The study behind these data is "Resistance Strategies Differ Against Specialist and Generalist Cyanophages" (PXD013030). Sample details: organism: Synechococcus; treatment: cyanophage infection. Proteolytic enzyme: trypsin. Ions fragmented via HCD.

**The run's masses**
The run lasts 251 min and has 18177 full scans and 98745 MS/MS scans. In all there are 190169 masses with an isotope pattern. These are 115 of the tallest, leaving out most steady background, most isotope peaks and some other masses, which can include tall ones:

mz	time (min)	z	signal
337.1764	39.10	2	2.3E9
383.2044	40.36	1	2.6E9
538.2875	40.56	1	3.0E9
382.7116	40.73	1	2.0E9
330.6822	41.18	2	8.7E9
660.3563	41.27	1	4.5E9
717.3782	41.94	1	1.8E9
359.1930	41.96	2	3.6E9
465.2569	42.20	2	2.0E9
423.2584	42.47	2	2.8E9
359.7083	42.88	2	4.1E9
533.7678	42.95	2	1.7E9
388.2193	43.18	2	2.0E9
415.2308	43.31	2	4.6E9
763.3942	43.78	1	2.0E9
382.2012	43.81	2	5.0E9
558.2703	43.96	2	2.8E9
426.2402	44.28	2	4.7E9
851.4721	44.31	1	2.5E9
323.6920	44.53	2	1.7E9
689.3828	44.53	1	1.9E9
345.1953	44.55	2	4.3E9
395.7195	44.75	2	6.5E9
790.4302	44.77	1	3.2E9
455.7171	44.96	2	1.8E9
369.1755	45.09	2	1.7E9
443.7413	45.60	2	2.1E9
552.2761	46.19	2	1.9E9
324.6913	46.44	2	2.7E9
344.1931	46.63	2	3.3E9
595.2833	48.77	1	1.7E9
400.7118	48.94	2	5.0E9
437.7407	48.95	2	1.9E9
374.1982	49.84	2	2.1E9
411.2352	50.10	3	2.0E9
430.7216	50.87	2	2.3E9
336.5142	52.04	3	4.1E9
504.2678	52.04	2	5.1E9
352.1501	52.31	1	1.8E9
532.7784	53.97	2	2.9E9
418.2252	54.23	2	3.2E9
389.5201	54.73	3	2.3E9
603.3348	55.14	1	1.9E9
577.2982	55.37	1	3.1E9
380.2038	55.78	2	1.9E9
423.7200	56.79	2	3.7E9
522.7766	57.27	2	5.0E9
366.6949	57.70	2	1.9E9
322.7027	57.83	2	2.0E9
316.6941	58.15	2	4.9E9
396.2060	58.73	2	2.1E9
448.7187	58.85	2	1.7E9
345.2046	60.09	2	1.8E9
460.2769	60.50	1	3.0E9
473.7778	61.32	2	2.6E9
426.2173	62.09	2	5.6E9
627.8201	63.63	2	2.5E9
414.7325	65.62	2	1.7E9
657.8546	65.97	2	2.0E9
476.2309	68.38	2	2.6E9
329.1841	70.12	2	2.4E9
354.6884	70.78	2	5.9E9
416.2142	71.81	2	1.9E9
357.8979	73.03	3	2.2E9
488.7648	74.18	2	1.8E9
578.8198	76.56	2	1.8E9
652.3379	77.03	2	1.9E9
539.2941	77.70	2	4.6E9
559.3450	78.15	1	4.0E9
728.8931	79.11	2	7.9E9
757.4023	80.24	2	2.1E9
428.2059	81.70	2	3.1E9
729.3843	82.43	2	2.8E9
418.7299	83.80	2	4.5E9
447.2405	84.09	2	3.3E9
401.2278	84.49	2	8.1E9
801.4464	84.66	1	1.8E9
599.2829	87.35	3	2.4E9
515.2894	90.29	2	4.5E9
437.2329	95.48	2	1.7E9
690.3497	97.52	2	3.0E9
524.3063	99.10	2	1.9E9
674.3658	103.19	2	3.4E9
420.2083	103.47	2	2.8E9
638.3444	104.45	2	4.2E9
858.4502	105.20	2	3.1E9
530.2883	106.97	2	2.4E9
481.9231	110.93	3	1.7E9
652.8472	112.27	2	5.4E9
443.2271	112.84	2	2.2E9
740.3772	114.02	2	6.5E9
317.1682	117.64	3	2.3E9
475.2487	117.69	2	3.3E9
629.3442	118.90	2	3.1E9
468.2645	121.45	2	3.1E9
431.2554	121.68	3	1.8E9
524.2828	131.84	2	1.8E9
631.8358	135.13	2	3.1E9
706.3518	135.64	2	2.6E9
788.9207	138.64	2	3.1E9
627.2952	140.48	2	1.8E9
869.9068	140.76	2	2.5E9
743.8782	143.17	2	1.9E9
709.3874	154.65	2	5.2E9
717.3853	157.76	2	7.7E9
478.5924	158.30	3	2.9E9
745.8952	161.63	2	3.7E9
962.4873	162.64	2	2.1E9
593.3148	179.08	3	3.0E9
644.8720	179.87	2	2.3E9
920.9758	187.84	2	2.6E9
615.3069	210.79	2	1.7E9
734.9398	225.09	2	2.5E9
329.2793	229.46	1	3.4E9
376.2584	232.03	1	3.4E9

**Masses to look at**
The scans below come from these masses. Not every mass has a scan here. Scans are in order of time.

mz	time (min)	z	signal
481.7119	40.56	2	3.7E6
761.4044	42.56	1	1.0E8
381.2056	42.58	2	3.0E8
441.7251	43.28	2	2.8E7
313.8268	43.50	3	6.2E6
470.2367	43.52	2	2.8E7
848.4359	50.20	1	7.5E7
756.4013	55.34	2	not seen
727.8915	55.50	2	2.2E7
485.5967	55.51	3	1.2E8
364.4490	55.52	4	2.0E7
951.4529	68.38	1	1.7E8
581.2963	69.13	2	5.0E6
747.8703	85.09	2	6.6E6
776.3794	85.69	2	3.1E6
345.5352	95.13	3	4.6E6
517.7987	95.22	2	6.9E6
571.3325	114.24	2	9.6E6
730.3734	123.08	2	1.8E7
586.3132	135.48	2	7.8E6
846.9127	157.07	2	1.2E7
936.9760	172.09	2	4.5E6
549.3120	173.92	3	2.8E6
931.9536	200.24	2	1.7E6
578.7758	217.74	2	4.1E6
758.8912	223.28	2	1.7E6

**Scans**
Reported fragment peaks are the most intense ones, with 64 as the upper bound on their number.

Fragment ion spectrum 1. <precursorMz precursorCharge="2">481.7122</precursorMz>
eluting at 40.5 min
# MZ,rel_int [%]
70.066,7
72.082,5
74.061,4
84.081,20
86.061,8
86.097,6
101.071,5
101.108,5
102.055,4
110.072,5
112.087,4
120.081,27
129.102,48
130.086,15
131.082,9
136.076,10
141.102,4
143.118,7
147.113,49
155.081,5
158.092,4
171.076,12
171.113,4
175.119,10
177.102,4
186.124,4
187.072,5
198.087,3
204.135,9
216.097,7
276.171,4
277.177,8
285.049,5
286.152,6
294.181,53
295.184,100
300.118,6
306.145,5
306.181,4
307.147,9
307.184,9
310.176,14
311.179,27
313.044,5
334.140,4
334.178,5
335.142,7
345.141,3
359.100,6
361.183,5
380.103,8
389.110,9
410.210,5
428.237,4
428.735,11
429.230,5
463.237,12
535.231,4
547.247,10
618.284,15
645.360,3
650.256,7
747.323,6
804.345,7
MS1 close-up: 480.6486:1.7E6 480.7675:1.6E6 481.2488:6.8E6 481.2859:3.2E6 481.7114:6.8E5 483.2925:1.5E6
Peptide: [+57.0215]-TGEAGEEGR - 35%; or another sequence or form - 65%
Peak assignments:
* 618.28 = y6
* 547.25 = y5
* 175.12 = y1
* 131.08 = a1
* 216.10 = b2
* 804.35 = y8
* 747.32 = y7
* 361.18 = y3
* 102.06 = imm(E)
* 74.06 = imm(T)
* 158.09 = y1-17
* 112.09 = imm(R-17)
* 345.14 = b3
* 198.09 = b2-18

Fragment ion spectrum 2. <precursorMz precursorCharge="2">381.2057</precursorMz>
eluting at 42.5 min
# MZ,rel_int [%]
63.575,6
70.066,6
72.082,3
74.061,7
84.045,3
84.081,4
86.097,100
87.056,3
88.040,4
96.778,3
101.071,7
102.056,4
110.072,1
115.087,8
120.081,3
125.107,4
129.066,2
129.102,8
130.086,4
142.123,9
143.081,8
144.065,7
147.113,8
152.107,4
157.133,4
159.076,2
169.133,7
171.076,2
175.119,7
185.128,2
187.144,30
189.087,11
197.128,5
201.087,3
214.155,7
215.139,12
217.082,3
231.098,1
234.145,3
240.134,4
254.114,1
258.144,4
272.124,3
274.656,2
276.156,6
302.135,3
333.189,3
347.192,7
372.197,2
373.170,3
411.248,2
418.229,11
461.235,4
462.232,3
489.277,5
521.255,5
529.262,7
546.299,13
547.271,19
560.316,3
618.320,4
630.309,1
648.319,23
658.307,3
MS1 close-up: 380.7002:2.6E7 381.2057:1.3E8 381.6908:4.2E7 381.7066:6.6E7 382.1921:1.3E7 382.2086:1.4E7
Peptide: LTEAAEK - 98%
Peak assignments:
* 86.10 = imm(L/I)
* 187.14 = a2
* 648.32 = y6
* 547.27 = y5
* 215.14 = b2
* 418.23 = y4
* 115.09 = int(AA-28)
* 147.11 = y1
* 129.10 = y1-18
* 143.08 = int(AA)
* 529.26 = y5-18
* 347.19 = y3
* 74.06 = imm(T)
* 276.16 = y2
* 197.13 = b2-18
* 84.08 = imm(K-17)
* 130.09 = y1-17
* 102.06 = imm(E)
* 258.14 = y2-18
* 272.12 = int(EAA)
* 201.09 = int(EA)
* 302.14 = int(TEA)
* 373.17 = int(TEAA)
* 84.05 = imm(E-18)
* 372.20 = parent-18^2
* 231.10 = int(TE)
* 254.11 = int(EAA-18)
* 630.31 = y6-18

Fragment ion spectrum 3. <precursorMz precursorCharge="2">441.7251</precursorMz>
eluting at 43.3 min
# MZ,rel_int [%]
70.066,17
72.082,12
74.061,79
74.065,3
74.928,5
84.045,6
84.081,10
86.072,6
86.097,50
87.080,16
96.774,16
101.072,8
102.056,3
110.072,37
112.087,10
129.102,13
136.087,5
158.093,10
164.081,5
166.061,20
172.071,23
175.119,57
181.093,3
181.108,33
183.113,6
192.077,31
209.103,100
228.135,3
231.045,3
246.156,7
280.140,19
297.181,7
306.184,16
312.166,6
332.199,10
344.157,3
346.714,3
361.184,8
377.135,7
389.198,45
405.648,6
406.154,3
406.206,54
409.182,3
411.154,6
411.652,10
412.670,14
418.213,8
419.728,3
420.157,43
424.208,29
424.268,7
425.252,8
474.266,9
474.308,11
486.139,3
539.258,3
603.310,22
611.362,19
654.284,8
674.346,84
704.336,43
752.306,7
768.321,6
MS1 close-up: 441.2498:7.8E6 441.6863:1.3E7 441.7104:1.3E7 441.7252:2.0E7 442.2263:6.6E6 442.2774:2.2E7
Peptide: AHAELGER - 98%
Peak assignments:
* 209.10 = b2
* 674.35 = y6
* 175.12 = y1
* 406.21 = y7^2
* 86.10 = imm(L/I)
* 110.07 = imm(H)
* 181.11 = a2
* 603.31 = y5
* 280.14 = b3
* 112.09 = imm(R-17)
* 158.09 = y1-17
* 474.27 = y4
* 361.18 = y3
* 84.05 = imm(E-18)
* 344.16 = y3-17
* 102.06 = imm(E)
* 409.18 = b4

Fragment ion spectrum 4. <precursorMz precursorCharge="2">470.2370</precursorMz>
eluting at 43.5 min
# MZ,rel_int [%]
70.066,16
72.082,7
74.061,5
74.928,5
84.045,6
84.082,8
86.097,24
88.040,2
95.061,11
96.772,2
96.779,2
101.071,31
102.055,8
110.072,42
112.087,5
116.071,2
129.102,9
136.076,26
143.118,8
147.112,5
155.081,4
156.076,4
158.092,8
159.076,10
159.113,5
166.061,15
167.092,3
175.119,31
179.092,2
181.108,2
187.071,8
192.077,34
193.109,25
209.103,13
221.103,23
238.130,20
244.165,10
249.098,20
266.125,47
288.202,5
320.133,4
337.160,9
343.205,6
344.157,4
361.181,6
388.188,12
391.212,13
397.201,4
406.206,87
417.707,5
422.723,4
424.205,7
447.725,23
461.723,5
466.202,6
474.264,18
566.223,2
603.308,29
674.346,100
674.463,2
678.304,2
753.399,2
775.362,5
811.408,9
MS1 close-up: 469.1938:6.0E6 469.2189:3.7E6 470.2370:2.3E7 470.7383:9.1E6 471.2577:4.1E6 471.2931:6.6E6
Relative to scan 3, the neutral mass is about 57.02 Da heavier. The peaks in common include scan 3's y1, y3, y4, y5, y6 and y7^2. Shifted by that mass: that scan's b2 to 266.13, b3 to 337.16, b4 to 466.20.
Peptide: [+57.0215]-AHAELGER - 85%; or another sequence or form - 15%
Peak assignments:
* 674.35 = y6
* 406.21 = y7^2
* 266.13 = b2
* 110.07 = imm(H)
* 101.07 = a1
* 175.12 = y1
* 603.31 = y5
* 86.10 = imm(L/I)
* 238.13 = a2
* 474.26 = y4
* 209.10 = int(HA)
* 159.08 = int(GE-28)
* 811.41 = y7
* 337.16 = b3
* 158.09 = y1-17
* 187.07 = int(GE)
* 102.06 = imm(E)
* 361.18 = y3
* 466.20 = b4
* 84.05 = imm(E-18)
* 461.72 = parent-17^2
* 112.09 = imm(R-17)
* 397.20 = y7-18^2
* 344.16 = y3-17
* 181.11 = int(HA-28)

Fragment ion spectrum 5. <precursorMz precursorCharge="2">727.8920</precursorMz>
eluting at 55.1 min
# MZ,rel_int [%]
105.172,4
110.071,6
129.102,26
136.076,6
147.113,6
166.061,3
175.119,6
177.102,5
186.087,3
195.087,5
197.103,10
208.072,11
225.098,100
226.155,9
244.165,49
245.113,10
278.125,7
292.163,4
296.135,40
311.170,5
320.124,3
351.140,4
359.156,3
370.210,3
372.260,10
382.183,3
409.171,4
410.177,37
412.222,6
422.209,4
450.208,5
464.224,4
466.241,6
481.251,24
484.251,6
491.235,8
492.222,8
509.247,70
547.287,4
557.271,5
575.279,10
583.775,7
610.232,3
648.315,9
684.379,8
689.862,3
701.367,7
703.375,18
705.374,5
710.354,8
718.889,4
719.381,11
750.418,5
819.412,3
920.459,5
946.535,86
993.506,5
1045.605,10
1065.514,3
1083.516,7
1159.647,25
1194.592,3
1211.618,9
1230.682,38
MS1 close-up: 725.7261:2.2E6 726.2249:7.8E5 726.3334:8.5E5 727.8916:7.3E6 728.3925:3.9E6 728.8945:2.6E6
Peptide: SHANVPVNTYKPK - 99%
Peak assignments:
* 225.10 = b2
* 946.54 = y8
* 509.25 = b5
* 244.17 = y2
* 296.14 = b3
* 1230.68 = y11
* 410.18 = b4
* 129.10 = y1-18
* 1159.65 = y10
* 481.25 = a5
* 703.38 = int(PVNTYK)
* 719.38 = parent-17^2
* 575.28 = int(PVNTY)
* 372.26 = y3
* 197.10 = a2
* 1045.61 = y9
* 226.16 = y2-18
* 1211.62 = b11
* 684.38 = y12^2
* 491.24 = b5-18
* 492.22 = b5-17
* 1083.52 = b10
* 278.13 = b3-18
* 110.07 = imm(H)
* 412.22 = int(PVNT)
* 147.11 = y1
* 136.08 = imm(Y)
* 311.17 = int(NVP)
* 750.42 = y6
* 705.37 = b7
* 920.46 = b9
* 292.16 = int(YK)
* 718.89 = parent-18^2
* 186.09 = int(AN)
* 1065.51 = b10-18
* 819.41 = b8
* 1194.59 = b11-17
* 382.18 = a4

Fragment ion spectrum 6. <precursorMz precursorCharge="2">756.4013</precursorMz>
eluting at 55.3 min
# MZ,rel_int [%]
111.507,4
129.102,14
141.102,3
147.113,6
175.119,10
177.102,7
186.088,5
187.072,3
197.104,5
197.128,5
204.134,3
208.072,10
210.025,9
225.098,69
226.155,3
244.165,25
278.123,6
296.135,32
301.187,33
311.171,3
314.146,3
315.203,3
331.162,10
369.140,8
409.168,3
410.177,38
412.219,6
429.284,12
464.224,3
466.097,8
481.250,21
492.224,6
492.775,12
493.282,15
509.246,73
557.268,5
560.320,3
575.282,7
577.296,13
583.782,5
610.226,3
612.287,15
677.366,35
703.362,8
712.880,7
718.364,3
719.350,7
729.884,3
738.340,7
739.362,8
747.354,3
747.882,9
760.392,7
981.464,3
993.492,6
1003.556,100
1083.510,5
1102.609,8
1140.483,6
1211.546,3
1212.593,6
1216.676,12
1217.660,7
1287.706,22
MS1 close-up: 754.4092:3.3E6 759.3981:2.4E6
Compared with scan 5, this peptide measures about 57.02 Da heavier. Shared peaks include scan 5's b2, b3, b4, b5, b10, y1 and y2. Shifted by that mass, divided by the ion's charge: scan 5's y3 to 429.28, y8 to 1003.56, y10 to 1216.68, y11 to 1287.71, y12^2 to 712.88.
Peptide: SHANVPVNTYK[+57.0215]PK - 75%; or another sequence or form - 25%
Peak assignments:
* 1003.56 = y8
* 509.25 = b5
* 225.10 = b2
* 410.18 = b4
* 296.14 = b3
* 244.17 = y2
* 1287.71 = y11
* 481.25 = a5
* 493.28 = y8-18^2
* 129.10 = y1-18
* 429.28 = y3
* 1216.68 = y10
* 747.88 = parent-17^2
* 575.28 = int(PVNTY)
* 712.88 = y12^2
* 278.12 = b3-18
* 412.22 = int(PVNT)
* 147.11 = y1
* 492.22 = b5-17
* 197.13 = int(VP)
* 1083.51 = b10
* 186.09 = int(AN)
* 197.10 = a2
* 226.16 = y2-18
* 311.17 = int(NVP)

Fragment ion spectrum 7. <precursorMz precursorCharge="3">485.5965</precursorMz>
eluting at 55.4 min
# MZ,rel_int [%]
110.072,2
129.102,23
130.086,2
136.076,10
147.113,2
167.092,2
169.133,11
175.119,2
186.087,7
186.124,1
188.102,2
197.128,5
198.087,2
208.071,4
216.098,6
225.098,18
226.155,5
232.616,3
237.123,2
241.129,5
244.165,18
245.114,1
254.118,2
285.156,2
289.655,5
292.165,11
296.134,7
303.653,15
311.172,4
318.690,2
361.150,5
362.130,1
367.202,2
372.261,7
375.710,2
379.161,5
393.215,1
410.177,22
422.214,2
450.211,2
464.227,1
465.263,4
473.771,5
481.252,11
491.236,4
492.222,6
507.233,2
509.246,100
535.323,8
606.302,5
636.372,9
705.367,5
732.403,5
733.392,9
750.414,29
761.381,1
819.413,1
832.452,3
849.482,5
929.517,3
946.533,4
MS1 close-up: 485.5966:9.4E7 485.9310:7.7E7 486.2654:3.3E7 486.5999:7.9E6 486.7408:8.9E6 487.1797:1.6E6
Same neutral mass as scan 5, at another charge and at about the same time. Recurring here: that scan's b5, b7, b8, y1, y2, y3, y6 and y8.
Peptide: SHANVPVNTYKPK - 99%
Peak assignments:
* 509.25 = b5
* 750.41 = y6
* 129.10 = y1-18
* 410.18 = b4
* 244.17 = y2
* 225.10 = b2
* 303.65 = b6^2
* 481.25 = a5
* 169.13 = int(VP-28)
* 292.17 = int(YK)
* 136.08 = imm(Y)
* 636.37 = y5
* 733.39 = y6-17
* 535.32 = y4
* 372.26 = y3
* 186.09 = int(AN)
* 296.13 = b3
* 216.10 = int(NT)
* 492.22 = b5-17
* 226.16 = y2-18
* 849.48 = y7
* 473.77 = y8^2
* 361.15 = int(NTY-18)
* 732.40 = y6-18
* 379.16 = int(NTY)
* 705.37 = b7
* 606.30 = b6
* 197.13 = int(VP)
* 946.53 = y8
* 311.17 = int(NVP)
* 491.24 = b5-18
* 832.45 = y7-17
* 147.11 = y1
* 110.07 = imm(H)
* 318.69 = y5^2
* 422.21 = int(HANV)
* 188.10 = int(NT-28)
* 375.71 = y6^2
* 198.09 = int(NT-18)
* 285.16 = int(ANV)
* 130.09 = y1-17
* 819.41 = b8
* 393.22 = int(TYK)

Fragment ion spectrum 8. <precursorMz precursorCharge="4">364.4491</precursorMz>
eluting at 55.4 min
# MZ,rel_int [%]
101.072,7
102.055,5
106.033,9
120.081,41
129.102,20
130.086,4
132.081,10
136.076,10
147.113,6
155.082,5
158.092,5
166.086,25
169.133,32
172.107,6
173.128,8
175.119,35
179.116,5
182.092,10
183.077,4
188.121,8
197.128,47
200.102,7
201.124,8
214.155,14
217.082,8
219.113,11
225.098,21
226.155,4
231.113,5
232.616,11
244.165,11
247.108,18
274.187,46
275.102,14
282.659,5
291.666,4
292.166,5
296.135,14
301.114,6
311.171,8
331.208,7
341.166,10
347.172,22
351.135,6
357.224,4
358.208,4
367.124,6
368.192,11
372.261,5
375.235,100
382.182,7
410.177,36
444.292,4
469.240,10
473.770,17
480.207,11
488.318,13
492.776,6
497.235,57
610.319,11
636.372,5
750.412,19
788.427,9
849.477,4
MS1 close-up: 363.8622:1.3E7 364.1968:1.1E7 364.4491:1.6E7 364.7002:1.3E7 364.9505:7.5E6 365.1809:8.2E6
The same neutral mass as scan 7, in a different charge state and at about the same time. Recurring here: that scan's b4, y1, y2, y3, y5, y6, y7 and y8^2.
Peptide: SHANVPVNTYKPK - 99%
Peak assignments:
* 410.18 = b4
* 225.10 = b2
* 129.10 = y1-18
* 750.41 = y6
* 473.77 = y8^2
* 296.14 = b3
* 244.17 = y2
* 136.08 = imm(Y)
* 382.18 = a4
* 147.11 = y1
* 636.37 = y5
* 372.26 = y3
* 849.48 = y7
* 226.16 = y2-18
* 130.09 = y1-17

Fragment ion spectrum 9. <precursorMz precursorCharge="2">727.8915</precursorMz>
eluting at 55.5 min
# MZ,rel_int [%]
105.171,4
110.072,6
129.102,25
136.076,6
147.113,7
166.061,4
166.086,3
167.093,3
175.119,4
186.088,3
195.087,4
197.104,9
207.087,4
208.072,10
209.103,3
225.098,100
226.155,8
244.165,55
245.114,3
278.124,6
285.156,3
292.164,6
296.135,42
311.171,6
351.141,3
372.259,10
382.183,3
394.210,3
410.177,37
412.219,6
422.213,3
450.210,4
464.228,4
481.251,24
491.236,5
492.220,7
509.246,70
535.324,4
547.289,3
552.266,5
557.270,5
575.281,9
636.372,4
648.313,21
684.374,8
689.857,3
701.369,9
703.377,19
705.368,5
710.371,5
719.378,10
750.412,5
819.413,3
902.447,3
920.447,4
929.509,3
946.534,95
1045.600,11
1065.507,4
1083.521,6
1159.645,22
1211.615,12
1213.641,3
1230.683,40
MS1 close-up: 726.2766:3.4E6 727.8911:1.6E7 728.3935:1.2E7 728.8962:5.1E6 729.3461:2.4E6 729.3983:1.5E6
The same neutral mass as scan 7, in a different charge state and at about the same time. Shared peaks include scan 7's b8, y1, y2, y3, y4, y5, y6 and y8.
Peptide: SHANVPVNTYKPK - 99%
Peak assignments:
* 225.10 = b2
* 946.53 = y8
* 509.25 = b5
* 244.17 = y2
* 296.14 = b3
* 1230.68 = y11
* 410.18 = b4
* 129.10 = y1-18
* 481.25 = a5
* 1159.65 = y10
* 703.38 = int(PVNTYK)
* 1211.62 = b11
* 1045.60 = y9
* 372.26 = y3
* 719.38 = parent-17^2
* 197.10 = a2
* 575.28 = int(PVNTY)
* 684.37 = y12^2
* 226.16 = y2-18
* 492.22 = b5-17
* 147.11 = y1
* 136.08 = imm(Y)
* 1083.52 = b10
* 311.17 = int(NVP)
* 110.07 = imm(H)
* 292.16 = int(YK)
* 412.22 = int(PVNT)
* 278.12 = b3-18
* 705.37 = b7
* 750.41 = y6
* 491.24 = b5-18
* 636.37 = y5
* 535.32 = y4
* 207.09 = b2-18
* 1065.51 = b10-18
* 929.51 = y8-17
* 819.41 = b8
* 285.16 = int(ANV)
* 382.18 = a4
* 422.21 = int(HANV)
* 902.45 = b9-18
* 186.09 = int(AN)
* 209.10 = int(HA)

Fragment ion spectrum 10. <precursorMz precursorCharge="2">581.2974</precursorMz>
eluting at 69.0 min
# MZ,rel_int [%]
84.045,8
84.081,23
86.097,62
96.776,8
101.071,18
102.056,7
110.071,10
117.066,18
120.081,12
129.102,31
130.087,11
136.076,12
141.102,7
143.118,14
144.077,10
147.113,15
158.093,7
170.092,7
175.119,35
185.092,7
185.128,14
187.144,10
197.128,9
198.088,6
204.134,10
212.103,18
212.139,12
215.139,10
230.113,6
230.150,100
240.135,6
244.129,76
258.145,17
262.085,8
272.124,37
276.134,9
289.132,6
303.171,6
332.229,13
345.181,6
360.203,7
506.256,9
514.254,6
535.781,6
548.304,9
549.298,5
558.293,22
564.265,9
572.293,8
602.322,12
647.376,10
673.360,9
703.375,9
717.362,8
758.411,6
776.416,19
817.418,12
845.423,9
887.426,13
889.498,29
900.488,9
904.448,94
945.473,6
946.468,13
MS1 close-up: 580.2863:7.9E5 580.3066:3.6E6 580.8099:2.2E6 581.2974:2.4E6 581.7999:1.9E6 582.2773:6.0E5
Peptide: [+57.0215]-SISNTELGQR - 60%; or another sequence or form - 40%
Peak assignments:
* 230.15 = a2
* 904.45 = y8
* 86.10 = imm(L/I)
* 175.12 = y1
* 101.07 = imm(Q)
* 117.07 = a1
* 258.15 = b2
* 887.43 = y8-17
* 817.42 = y7
* 602.32 = y5
* 703.38 = y6
* 84.05 = imm(E-18)
* 572.29 = parent-18^2
* 158.09 = y1-17
* 360.20 = y3
* 102.06 = imm(E)
* 345.18 = b3
* 240.14 = b2-18

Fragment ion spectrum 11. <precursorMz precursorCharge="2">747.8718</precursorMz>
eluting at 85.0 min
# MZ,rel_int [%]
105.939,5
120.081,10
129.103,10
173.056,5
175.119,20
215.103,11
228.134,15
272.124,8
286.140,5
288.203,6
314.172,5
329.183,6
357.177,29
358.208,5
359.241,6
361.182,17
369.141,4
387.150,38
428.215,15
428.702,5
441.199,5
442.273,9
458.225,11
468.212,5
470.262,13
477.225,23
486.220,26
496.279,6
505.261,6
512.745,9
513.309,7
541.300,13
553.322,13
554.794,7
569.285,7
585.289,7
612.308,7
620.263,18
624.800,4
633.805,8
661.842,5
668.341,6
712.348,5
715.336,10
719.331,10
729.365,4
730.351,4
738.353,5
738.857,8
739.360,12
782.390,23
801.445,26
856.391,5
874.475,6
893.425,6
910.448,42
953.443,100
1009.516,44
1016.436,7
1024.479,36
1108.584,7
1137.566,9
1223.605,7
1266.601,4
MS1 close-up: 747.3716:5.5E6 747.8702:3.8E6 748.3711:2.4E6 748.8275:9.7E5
Peptide: GDVDVVQNDGHALR - 99%
Peak assignments:
* 1009.52 = y9
* 910.45 = y8
* 387.15 = b4
* 486.22 = b5
* 782.39 = y7
* 175.12 = y1
* 553.32 = y5
* 739.36 = parent-17^2
* 458.23 = a5
* 272.12 = b3
* 738.86 = parent-18^2
* 585.29 = b6
* 1108.58 = y10
* 554.79 = y10^2
* 612.31 = y11^2
* 1223.61 = y11
* 893.43 = y8-17
* 668.34 = y6
* 505.26 = y9^2
* 288.20 = y2
* 359.24 = y3
* 173.06 = b2
* 661.84 = y12^2
* 314.17 = int(VDV)
* 468.21 = b5-18
* 369.14 = b4-18

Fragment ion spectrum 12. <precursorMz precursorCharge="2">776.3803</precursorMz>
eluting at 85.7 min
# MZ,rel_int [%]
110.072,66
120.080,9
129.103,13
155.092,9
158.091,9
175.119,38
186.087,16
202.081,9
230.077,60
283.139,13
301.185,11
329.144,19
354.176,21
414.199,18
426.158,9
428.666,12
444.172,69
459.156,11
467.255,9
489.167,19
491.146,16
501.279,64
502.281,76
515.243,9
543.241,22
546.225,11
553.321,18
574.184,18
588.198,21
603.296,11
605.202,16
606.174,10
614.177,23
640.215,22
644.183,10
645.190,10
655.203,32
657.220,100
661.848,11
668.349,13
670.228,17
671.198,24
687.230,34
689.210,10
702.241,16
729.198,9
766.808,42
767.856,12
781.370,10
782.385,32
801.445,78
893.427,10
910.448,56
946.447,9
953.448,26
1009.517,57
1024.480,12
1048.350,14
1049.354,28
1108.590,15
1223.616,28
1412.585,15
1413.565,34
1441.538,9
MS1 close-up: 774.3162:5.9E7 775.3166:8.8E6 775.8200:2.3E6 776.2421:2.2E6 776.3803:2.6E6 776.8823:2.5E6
Compared with scan 11, this peptide measures about 57.02 Da heavier. Recurring here: that scan's y5, y6, y7, y8, y9, y10, y11 and y12^2. Moved by the same mass: scan 11's b2 to 230.08, b3 to 329.14, b4 to 444.17, b5 to 543.24.
Peptide: [+57.0215]-GDVDVVQNDGHALR - 50%; or GD[+57.0215]VDVVQNDGHALR - 20%; or another sequence or form - 30%
Peak assignments, taking the likeliest candidate:
* 444.17 = b4
* 110.07 = imm(H)
* 230.08 = b2
* 1009.52 = y9
* 910.45 = y8
* 175.12 = y1
* 782.39 = y7
* 1223.62 = y11
* 543.24 = b5
* 329.14 = b3
* 553.32 = y5
* 1108.59 = y10
* 668.35 = y6
* 661.85 = y12^2
* 893.43 = y8-17
* 426.16 = b4-18
* 158.09 = y1-17
* 202.08 = a2
* 515.24 = a5

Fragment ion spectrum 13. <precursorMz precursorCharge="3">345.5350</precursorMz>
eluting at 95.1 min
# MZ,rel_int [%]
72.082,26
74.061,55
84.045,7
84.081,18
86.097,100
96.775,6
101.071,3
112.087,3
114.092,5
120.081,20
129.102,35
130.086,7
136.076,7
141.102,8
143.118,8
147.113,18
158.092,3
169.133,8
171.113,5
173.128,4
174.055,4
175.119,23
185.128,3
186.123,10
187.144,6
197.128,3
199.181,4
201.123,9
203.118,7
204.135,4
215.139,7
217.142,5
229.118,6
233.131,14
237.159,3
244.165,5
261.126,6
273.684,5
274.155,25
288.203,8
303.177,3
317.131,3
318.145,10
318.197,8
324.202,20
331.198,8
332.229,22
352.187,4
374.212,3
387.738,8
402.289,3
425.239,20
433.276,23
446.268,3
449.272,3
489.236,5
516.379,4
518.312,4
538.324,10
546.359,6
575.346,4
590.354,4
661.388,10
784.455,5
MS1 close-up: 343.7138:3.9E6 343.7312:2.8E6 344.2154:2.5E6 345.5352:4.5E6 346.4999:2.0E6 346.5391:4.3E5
Peptide: M[+15.9949]LLDLTGKK - 98%
Peak assignments:
* 86.10 = imm(L/I)
* 74.06 = y1^2
* 129.10 = y1-18
* 433.28 = y4
* 332.23 = y3
* 425.24 = b4-64
* 324.20 = parent-64^3
* 84.08 = imm(K-17)
* 147.11 = y1
* 233.13 = a2
* 661.39 = y6
* 186.12 = int(GK)
* 538.32 = b5-64
* 201.12 = int(LD-28)
* 387.74 = y7^2
* 331.20 = y6^2
* 130.09 = y1-17
* 215.14 = int(LT)
* 546.36 = y5
* 229.12 = int(LD)
* 187.14 = int(LT-28)
* 261.13 = b2
* 217.14 = y4^2
* 273.68 = y5^2
* 489.24 = b4
* 374.21 = b3
* 197.13 = b2-64

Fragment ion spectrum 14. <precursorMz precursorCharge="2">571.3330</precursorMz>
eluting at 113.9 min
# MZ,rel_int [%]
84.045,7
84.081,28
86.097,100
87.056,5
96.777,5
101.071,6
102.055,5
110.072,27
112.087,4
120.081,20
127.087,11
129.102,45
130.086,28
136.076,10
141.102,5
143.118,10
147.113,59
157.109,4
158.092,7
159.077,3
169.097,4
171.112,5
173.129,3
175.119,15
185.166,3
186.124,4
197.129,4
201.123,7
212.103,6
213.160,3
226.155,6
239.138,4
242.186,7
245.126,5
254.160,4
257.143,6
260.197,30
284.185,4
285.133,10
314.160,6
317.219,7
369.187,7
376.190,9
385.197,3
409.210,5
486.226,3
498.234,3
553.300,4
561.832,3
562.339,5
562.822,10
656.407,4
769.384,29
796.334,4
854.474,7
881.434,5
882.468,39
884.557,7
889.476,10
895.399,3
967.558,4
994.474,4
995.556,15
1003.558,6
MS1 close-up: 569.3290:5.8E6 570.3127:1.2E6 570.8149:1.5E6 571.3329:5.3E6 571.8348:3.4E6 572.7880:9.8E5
Peptide: RPDEISAILK - 99%
Peak assignments:
* 86.10 = imm(L/I)
* 147.11 = y1
* 129.10 = y1-18
* 882.47 = b8
* 260.20 = y2
* 769.38 = b7
* 84.08 = imm(K-17)
* 130.09 = y1-17
* 995.56 = b9
* 562.82 = parent-17^2
* 376.19 = b7-18^2
* 854.47 = a8
* 369.19 = b3
* 84.05 = imm(E-18)
* 201.12 = int(IS)
* 242.19 = y2-18
* 102.06 = imm(E)
* 254.16 = b2
* 112.09 = imm(R-17)
* 967.56 = y9-18
* 498.23 = b4
* 385.20 = b7^2
* 173.13 = int(IS-28)
* 159.08 = int(SA)

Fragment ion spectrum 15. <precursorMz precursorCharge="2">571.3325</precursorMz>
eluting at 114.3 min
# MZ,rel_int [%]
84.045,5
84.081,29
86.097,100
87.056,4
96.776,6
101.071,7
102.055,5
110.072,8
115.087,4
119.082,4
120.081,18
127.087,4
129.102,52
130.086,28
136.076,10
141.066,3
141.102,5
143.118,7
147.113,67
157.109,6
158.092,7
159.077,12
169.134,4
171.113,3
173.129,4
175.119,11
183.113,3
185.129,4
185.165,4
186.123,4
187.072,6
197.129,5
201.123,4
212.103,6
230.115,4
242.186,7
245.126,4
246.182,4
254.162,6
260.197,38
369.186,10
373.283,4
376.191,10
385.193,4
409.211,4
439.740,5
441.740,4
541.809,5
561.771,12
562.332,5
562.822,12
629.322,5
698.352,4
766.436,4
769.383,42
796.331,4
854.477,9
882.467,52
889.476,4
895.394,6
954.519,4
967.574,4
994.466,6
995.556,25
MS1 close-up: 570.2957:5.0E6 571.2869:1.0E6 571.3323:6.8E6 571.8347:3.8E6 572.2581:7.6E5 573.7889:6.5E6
Same precursor as scan 14 and at about the same time. Recurring here: that scan's b2, b3, b7, b7^2, b8, b9, y1 and y2.
Peptide: RPDEISAILK - 99%
Peak assignments:
* 86.10 = imm(L/I)
* 147.11 = y1
* 129.10 = y1-18
* 882.47 = b8
* 769.38 = b7
* 260.20 = y2
* 84.08 = imm(K-17)
* 130.09 = y1-17
* 995.56 = b9
* 562.82 = parent-17^2
* 159.08 = int(SA)
* 369.19 = b3
* 376.19 = b7-18^2
* 854.48 = a8
* 242.19 = y2-18
* 254.16 = b2
* 562.33 = parent-18^2
* 84.05 = imm(E-18)
* 102.06 = imm(E)
* 201.12 = int(IS)
* 385.19 = b7^2
* 185.13 = int(AI)
* 441.74 = b8^2
* 698.35 = b6
* 173.13 = int(IS-28)
* 373.28 = y3
* 183.11 = int(IS-18)
* 141.07 = int(SA-18)

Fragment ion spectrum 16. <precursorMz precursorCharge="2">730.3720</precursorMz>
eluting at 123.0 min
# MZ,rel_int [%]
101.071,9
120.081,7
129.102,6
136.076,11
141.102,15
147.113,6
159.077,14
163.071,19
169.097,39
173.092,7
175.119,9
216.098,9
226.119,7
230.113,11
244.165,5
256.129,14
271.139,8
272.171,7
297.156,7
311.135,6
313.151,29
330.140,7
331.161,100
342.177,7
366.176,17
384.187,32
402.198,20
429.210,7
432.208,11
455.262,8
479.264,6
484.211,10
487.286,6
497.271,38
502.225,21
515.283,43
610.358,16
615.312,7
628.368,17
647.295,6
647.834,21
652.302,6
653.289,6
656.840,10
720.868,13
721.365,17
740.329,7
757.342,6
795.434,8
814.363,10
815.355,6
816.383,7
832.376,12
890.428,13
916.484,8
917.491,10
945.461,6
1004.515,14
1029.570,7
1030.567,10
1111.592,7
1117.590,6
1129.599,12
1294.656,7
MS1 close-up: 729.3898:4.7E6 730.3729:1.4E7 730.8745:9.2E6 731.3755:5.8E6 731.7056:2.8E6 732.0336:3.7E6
Peptide: SAATALIGQTNTPASG - 99%
Peak assignments:
* 331.16 = b4
* 515.28 = b6
* 169.10 = int(PA)
* 497.27 = b6-18
* 384.19 = b5-18
* 313.15 = b4-18
* 402.20 = b5
* 163.07 = y2
* 628.37 = b7
* 721.37 = parent-18^2
* 610.36 = b7-18
* 141.10 = int(PA-28)
* 256.13 = int(PAS)
* 159.08 = b2
* 832.38 = y9
* 230.11 = b3
* 432.21 = y5
* 814.36 = y9-18
* 216.10 = y3-18
* 101.07 = imm(Q)
* 795.43 = b9-18
* 173.09 = int(AT)
* 815.36 = y9-17
* 757.34 = y8-18
* 487.29 = a6
* 945.46 = y10
* 647.30 = y7

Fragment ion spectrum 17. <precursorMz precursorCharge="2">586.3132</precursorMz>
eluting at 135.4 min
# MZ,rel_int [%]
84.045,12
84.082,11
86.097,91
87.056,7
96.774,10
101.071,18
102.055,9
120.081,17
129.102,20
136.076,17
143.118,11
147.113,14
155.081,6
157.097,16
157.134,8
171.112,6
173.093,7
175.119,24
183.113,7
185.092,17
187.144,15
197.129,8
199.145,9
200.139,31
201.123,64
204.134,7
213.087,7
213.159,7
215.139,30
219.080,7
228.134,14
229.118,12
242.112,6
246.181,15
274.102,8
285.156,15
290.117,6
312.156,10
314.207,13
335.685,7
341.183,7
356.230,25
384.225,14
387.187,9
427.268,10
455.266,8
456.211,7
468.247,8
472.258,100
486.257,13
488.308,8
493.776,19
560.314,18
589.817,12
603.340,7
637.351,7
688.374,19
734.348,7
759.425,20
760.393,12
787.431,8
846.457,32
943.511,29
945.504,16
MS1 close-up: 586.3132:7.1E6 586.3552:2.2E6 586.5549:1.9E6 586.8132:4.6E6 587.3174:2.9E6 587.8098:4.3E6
Peptide: DLPSGVDIEVK - 99%
Peak assignments:
* 472.26 = y9^2
* 86.10 = imm(L/I)
* 201.12 = a2
* 846.46 = y8
* 943.51 = y9
* 129.10 = y1-18
* 759.43 = y7
* 246.18 = y2
* 147.11 = y1
* 84.05 = imm(E-18)
* 229.12 = b2
* 84.08 = imm(K-17)
* 102.06 = imm(E)
* 488.31 = y4
* 456.21 = int(PSGVD)
* 603.34 = y5
* 341.18 = int(PSGV)
* 242.11 = int(PSG)

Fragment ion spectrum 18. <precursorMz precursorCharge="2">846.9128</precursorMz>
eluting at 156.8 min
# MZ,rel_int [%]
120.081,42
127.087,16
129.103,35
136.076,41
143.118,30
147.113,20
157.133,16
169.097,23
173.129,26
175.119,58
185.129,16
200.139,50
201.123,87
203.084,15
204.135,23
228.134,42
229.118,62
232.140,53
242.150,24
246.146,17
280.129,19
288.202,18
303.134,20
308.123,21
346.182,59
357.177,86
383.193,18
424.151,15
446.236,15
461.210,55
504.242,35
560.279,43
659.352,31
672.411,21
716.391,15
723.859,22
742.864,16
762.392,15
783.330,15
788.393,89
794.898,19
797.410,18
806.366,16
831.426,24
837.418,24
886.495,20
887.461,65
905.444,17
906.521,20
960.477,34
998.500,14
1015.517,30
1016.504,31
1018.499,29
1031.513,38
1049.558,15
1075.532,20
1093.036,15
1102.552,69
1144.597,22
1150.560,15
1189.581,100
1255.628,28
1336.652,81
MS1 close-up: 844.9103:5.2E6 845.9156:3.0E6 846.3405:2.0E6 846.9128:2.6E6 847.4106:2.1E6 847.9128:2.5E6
Peptide: DLQFSSQVEVVDGNR - 99%
Peak assignments:
* 1189.58 = y11
* 788.39 = y7
* 201.12 = a2
* 357.18 = b3
* 1336.65 = y12
* 1102.55 = y10
* 887.46 = y8
* 229.12 = b2
* 346.18 = y3
* 175.12 = y1
* 461.21 = y4
* 200.14 = int(QV-28)
* 560.28 = y5
* 120.08 = imm(F)
* 228.13 = int(QV)
* 504.24 = b4
* 659.35 = y6
* 1015.52 = y9
* 242.15 = int(LQ)
* 723.86 = y13-18^2
* 905.44 = b8
* 806.37 = b7
* 998.50 = y9-17

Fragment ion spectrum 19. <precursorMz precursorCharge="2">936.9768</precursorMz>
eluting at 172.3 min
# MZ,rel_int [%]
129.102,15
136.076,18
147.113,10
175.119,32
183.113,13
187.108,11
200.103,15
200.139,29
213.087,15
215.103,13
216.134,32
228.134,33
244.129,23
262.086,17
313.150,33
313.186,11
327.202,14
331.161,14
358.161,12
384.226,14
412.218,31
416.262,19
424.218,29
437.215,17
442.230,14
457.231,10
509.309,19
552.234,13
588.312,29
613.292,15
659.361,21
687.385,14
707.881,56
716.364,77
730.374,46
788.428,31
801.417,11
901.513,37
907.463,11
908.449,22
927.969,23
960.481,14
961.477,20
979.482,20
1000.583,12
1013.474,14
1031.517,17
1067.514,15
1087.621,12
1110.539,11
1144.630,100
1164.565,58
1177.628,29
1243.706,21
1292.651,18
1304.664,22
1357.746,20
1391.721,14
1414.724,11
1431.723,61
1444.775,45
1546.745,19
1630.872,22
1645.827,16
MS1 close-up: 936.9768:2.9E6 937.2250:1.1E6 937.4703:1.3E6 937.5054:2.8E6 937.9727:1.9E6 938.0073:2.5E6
Peptide: QVVDPGIGQAGSLVDFDR - 99%
Peak assignments:
* 716.36 = y14^2
* 1431.72 = y14
* 1164.57 = y11
* 228.13 = b2
* 175.12 = y1
* 200.14 = a2
* 424.22 = b4-18
* 927.97 = parent-18^2
* 908.45 = y8
* 961.48 = y9-18
* 979.48 = y9
* 1546.75 = y15
* 437.22 = y3
* 1645.83 = y16
* 327.20 = b3
* 442.23 = b4

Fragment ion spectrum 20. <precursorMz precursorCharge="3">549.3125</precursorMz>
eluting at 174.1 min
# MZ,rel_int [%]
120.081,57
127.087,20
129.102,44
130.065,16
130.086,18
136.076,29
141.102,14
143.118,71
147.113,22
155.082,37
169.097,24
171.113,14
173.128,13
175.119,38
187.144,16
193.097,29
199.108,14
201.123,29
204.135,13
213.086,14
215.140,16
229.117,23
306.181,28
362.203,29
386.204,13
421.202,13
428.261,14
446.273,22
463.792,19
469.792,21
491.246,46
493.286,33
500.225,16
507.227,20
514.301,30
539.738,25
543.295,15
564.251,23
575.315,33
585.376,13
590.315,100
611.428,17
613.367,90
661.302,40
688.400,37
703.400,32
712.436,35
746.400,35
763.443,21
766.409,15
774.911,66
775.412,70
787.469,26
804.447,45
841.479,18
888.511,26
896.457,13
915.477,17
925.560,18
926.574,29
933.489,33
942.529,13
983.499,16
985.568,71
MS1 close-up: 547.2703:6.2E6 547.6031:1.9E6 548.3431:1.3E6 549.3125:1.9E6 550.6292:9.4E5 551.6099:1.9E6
Peptide: KVSAAGVVETLVESGAK at M+1 - 99%
Peak assignments:
* 590.32 = y6
* 613.37 = b7
* 491.25 = y5
* 804.45 = y8
* 129.10 = y1-18
* 712.44 = b8
* 933.49 = y9
* 703.40 = y7
* 514.30 = b6
* 362.20 = y4
* 201.12 = y2-17
* 147.11 = y1
* 841.48 = b9
* 130.09 = y1-17
* 915.48 = y9-18
* 585.38 = a7
* 942.53 = b10

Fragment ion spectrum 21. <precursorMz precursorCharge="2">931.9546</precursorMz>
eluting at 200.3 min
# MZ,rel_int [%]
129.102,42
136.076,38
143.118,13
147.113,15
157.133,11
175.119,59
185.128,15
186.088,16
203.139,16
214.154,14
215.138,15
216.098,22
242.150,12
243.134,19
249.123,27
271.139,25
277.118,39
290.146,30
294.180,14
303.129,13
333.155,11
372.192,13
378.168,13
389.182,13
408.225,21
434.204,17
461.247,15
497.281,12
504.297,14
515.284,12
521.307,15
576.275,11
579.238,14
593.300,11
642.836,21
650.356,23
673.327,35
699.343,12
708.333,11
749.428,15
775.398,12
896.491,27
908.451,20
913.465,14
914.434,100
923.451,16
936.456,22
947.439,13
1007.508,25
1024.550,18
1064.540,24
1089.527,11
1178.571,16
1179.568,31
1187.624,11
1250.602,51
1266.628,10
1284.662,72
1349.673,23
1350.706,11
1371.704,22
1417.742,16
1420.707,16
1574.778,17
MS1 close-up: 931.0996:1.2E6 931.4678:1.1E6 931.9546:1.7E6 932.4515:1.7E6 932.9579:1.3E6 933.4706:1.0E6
Peptide: FETNSPYQFVELNFK - 99%
Peak assignments:
* 1284.66 = y10
* 129.10 = y1-18
* 277.12 = b2
* 136.08 = imm(Y)
* 249.12 = a2
* 896.49 = y7
* 1007.51 = y8-17
* 650.36 = y5
* 1371.70 = y11
* 408.23 = y3
* 642.84 = y10^2
* 1024.55 = y8
* 923.45 = parent-17^2
* 521.31 = y4
* 749.43 = y6
* 147.11 = y1
* 294.18 = y2
* 579.24 = b5
* 303.13 = int(TNS)
* 389.18 = int(PYQ)
* 378.17 = b3
* 1187.62 = y9
* 1266.63 = y10-18

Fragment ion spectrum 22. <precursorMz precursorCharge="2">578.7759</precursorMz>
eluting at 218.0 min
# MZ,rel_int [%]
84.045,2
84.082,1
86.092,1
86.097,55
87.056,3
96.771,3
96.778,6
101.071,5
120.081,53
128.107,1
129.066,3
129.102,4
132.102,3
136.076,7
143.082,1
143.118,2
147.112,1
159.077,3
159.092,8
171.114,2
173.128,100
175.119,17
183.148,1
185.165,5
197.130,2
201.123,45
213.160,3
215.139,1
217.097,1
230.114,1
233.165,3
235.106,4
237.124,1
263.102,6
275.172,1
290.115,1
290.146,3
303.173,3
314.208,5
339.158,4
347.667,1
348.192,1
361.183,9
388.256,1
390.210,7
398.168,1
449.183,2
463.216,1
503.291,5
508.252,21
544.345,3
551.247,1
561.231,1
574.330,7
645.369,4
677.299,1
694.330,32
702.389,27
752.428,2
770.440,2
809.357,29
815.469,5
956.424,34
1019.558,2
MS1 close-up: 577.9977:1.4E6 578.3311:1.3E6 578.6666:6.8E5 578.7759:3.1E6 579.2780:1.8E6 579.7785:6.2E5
Peptide: SLFDWFADR - 99%
Peak assignments:
* 173.13 = a2
* 86.10 = imm(L/I)
* 120.08 = imm(F)
* 201.12 = b2
* 956.42 = y7
* 694.33 = y5
* 809.36 = y6
* 508.25 = y4
* 175.12 = y1
* 361.18 = y3
* 159.09 = imm(W)
* 263.10 = int(FD)
* 235.11 = int(FD-28)
* 339.16 = y5-17^2
* 290.15 = y2
* 449.18 = int(FDW)
* 677.30 = y5-17
* 463.22 = b4
* 347.67 = y5^2
* 348.19 = b3
Further peaks fit a co-eluting peptide: TVLVTGAAGFIGAALSQR (3+, m/z 578.00): b3 314.21, y3 390.21, y4 503.29, y5 574.33, y6 645.37, y7 702.39, b9 770.44, y8 815.47, y10 1019.56

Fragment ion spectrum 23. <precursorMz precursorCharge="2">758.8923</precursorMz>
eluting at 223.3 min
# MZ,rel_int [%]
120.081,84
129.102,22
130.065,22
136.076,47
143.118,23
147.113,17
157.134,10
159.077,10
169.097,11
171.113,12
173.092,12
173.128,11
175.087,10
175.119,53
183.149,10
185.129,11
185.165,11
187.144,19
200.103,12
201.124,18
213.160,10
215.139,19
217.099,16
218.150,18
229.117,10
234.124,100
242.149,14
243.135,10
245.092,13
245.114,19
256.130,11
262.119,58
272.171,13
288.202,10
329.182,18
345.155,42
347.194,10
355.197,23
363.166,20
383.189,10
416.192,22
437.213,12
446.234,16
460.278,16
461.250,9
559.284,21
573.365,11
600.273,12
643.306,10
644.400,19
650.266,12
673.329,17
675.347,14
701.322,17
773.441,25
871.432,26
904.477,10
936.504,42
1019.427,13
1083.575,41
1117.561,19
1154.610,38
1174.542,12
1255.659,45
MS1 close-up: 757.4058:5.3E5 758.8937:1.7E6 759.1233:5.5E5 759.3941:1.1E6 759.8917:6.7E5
Peptide: NFTAFYEALLEAK - 90%
Peak assignments:
* 234.12 = a2
* 120.08 = imm(F)
* 262.12 = b2
* 136.08 = imm(Y)
* 1255.66 = y11
* 345.16 = b3-18
* 936.50 = y8
* 1083.58 = y9
* 1154.61 = y10
* 773.44 = y7
* 129.10 = y1-18
* 416.19 = b4-18
* 363.17 = b3
* 215.14 = int(LE-28)
* 644.40 = y6
* 201.12 = y2-17
* 329.18 = y3-18
* 218.15 = y2
* 147.11 = y1
* 460.28 = y4
* 245.09 = b2-17
* 173.09 = int(TA)
* 185.13 = int(AL)
* 573.37 = y5
* 157.13 = int(AL-28)
* 347.19 = y3
* 243.14 = int(LE)

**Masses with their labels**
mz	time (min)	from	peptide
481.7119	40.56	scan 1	[+57.0215]-TGEAGEEGR (only a guess)
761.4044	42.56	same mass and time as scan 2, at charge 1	LTEAAEK
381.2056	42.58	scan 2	LTEAAEK
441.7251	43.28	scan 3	AHAELGER
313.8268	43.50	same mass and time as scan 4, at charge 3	[+57.0215]-AHAELGER
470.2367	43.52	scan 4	[+57.0215]-AHAELGER
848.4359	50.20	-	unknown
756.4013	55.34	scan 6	SHANVPVNTYK[+57.0215]PK (uncertain)
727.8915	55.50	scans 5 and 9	SHANVPVNTYKPK
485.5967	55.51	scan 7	SHANVPVNTYKPK
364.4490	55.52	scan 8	SHANVPVNTYKPK
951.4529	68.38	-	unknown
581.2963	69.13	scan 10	[+57.0215]-SISNTELGQR (uncertain)
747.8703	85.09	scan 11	GDVDVVQNDGHALR
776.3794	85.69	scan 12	[+57.0215]-GDVDVVQNDGHALR (uncertain)
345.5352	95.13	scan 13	M[+15.9949]LLDLTGKK
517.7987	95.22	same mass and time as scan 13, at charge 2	M[+15.9949]LLDLTGKK
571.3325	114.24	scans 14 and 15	RPDEISAILK
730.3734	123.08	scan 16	SAATALIGQTNTPASG
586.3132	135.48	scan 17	DLPSGVDIEVK
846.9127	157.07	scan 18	DLQFSSQVEVVDGNR
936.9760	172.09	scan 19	QVVDPGIGQAGSLVDFDR
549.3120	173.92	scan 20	KVSAAGVVETLVESGAK at M+1
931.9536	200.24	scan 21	FETNSPYQFVELNFK
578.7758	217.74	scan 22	SLFDWFADR
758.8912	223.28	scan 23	NFTAFYEALLEAK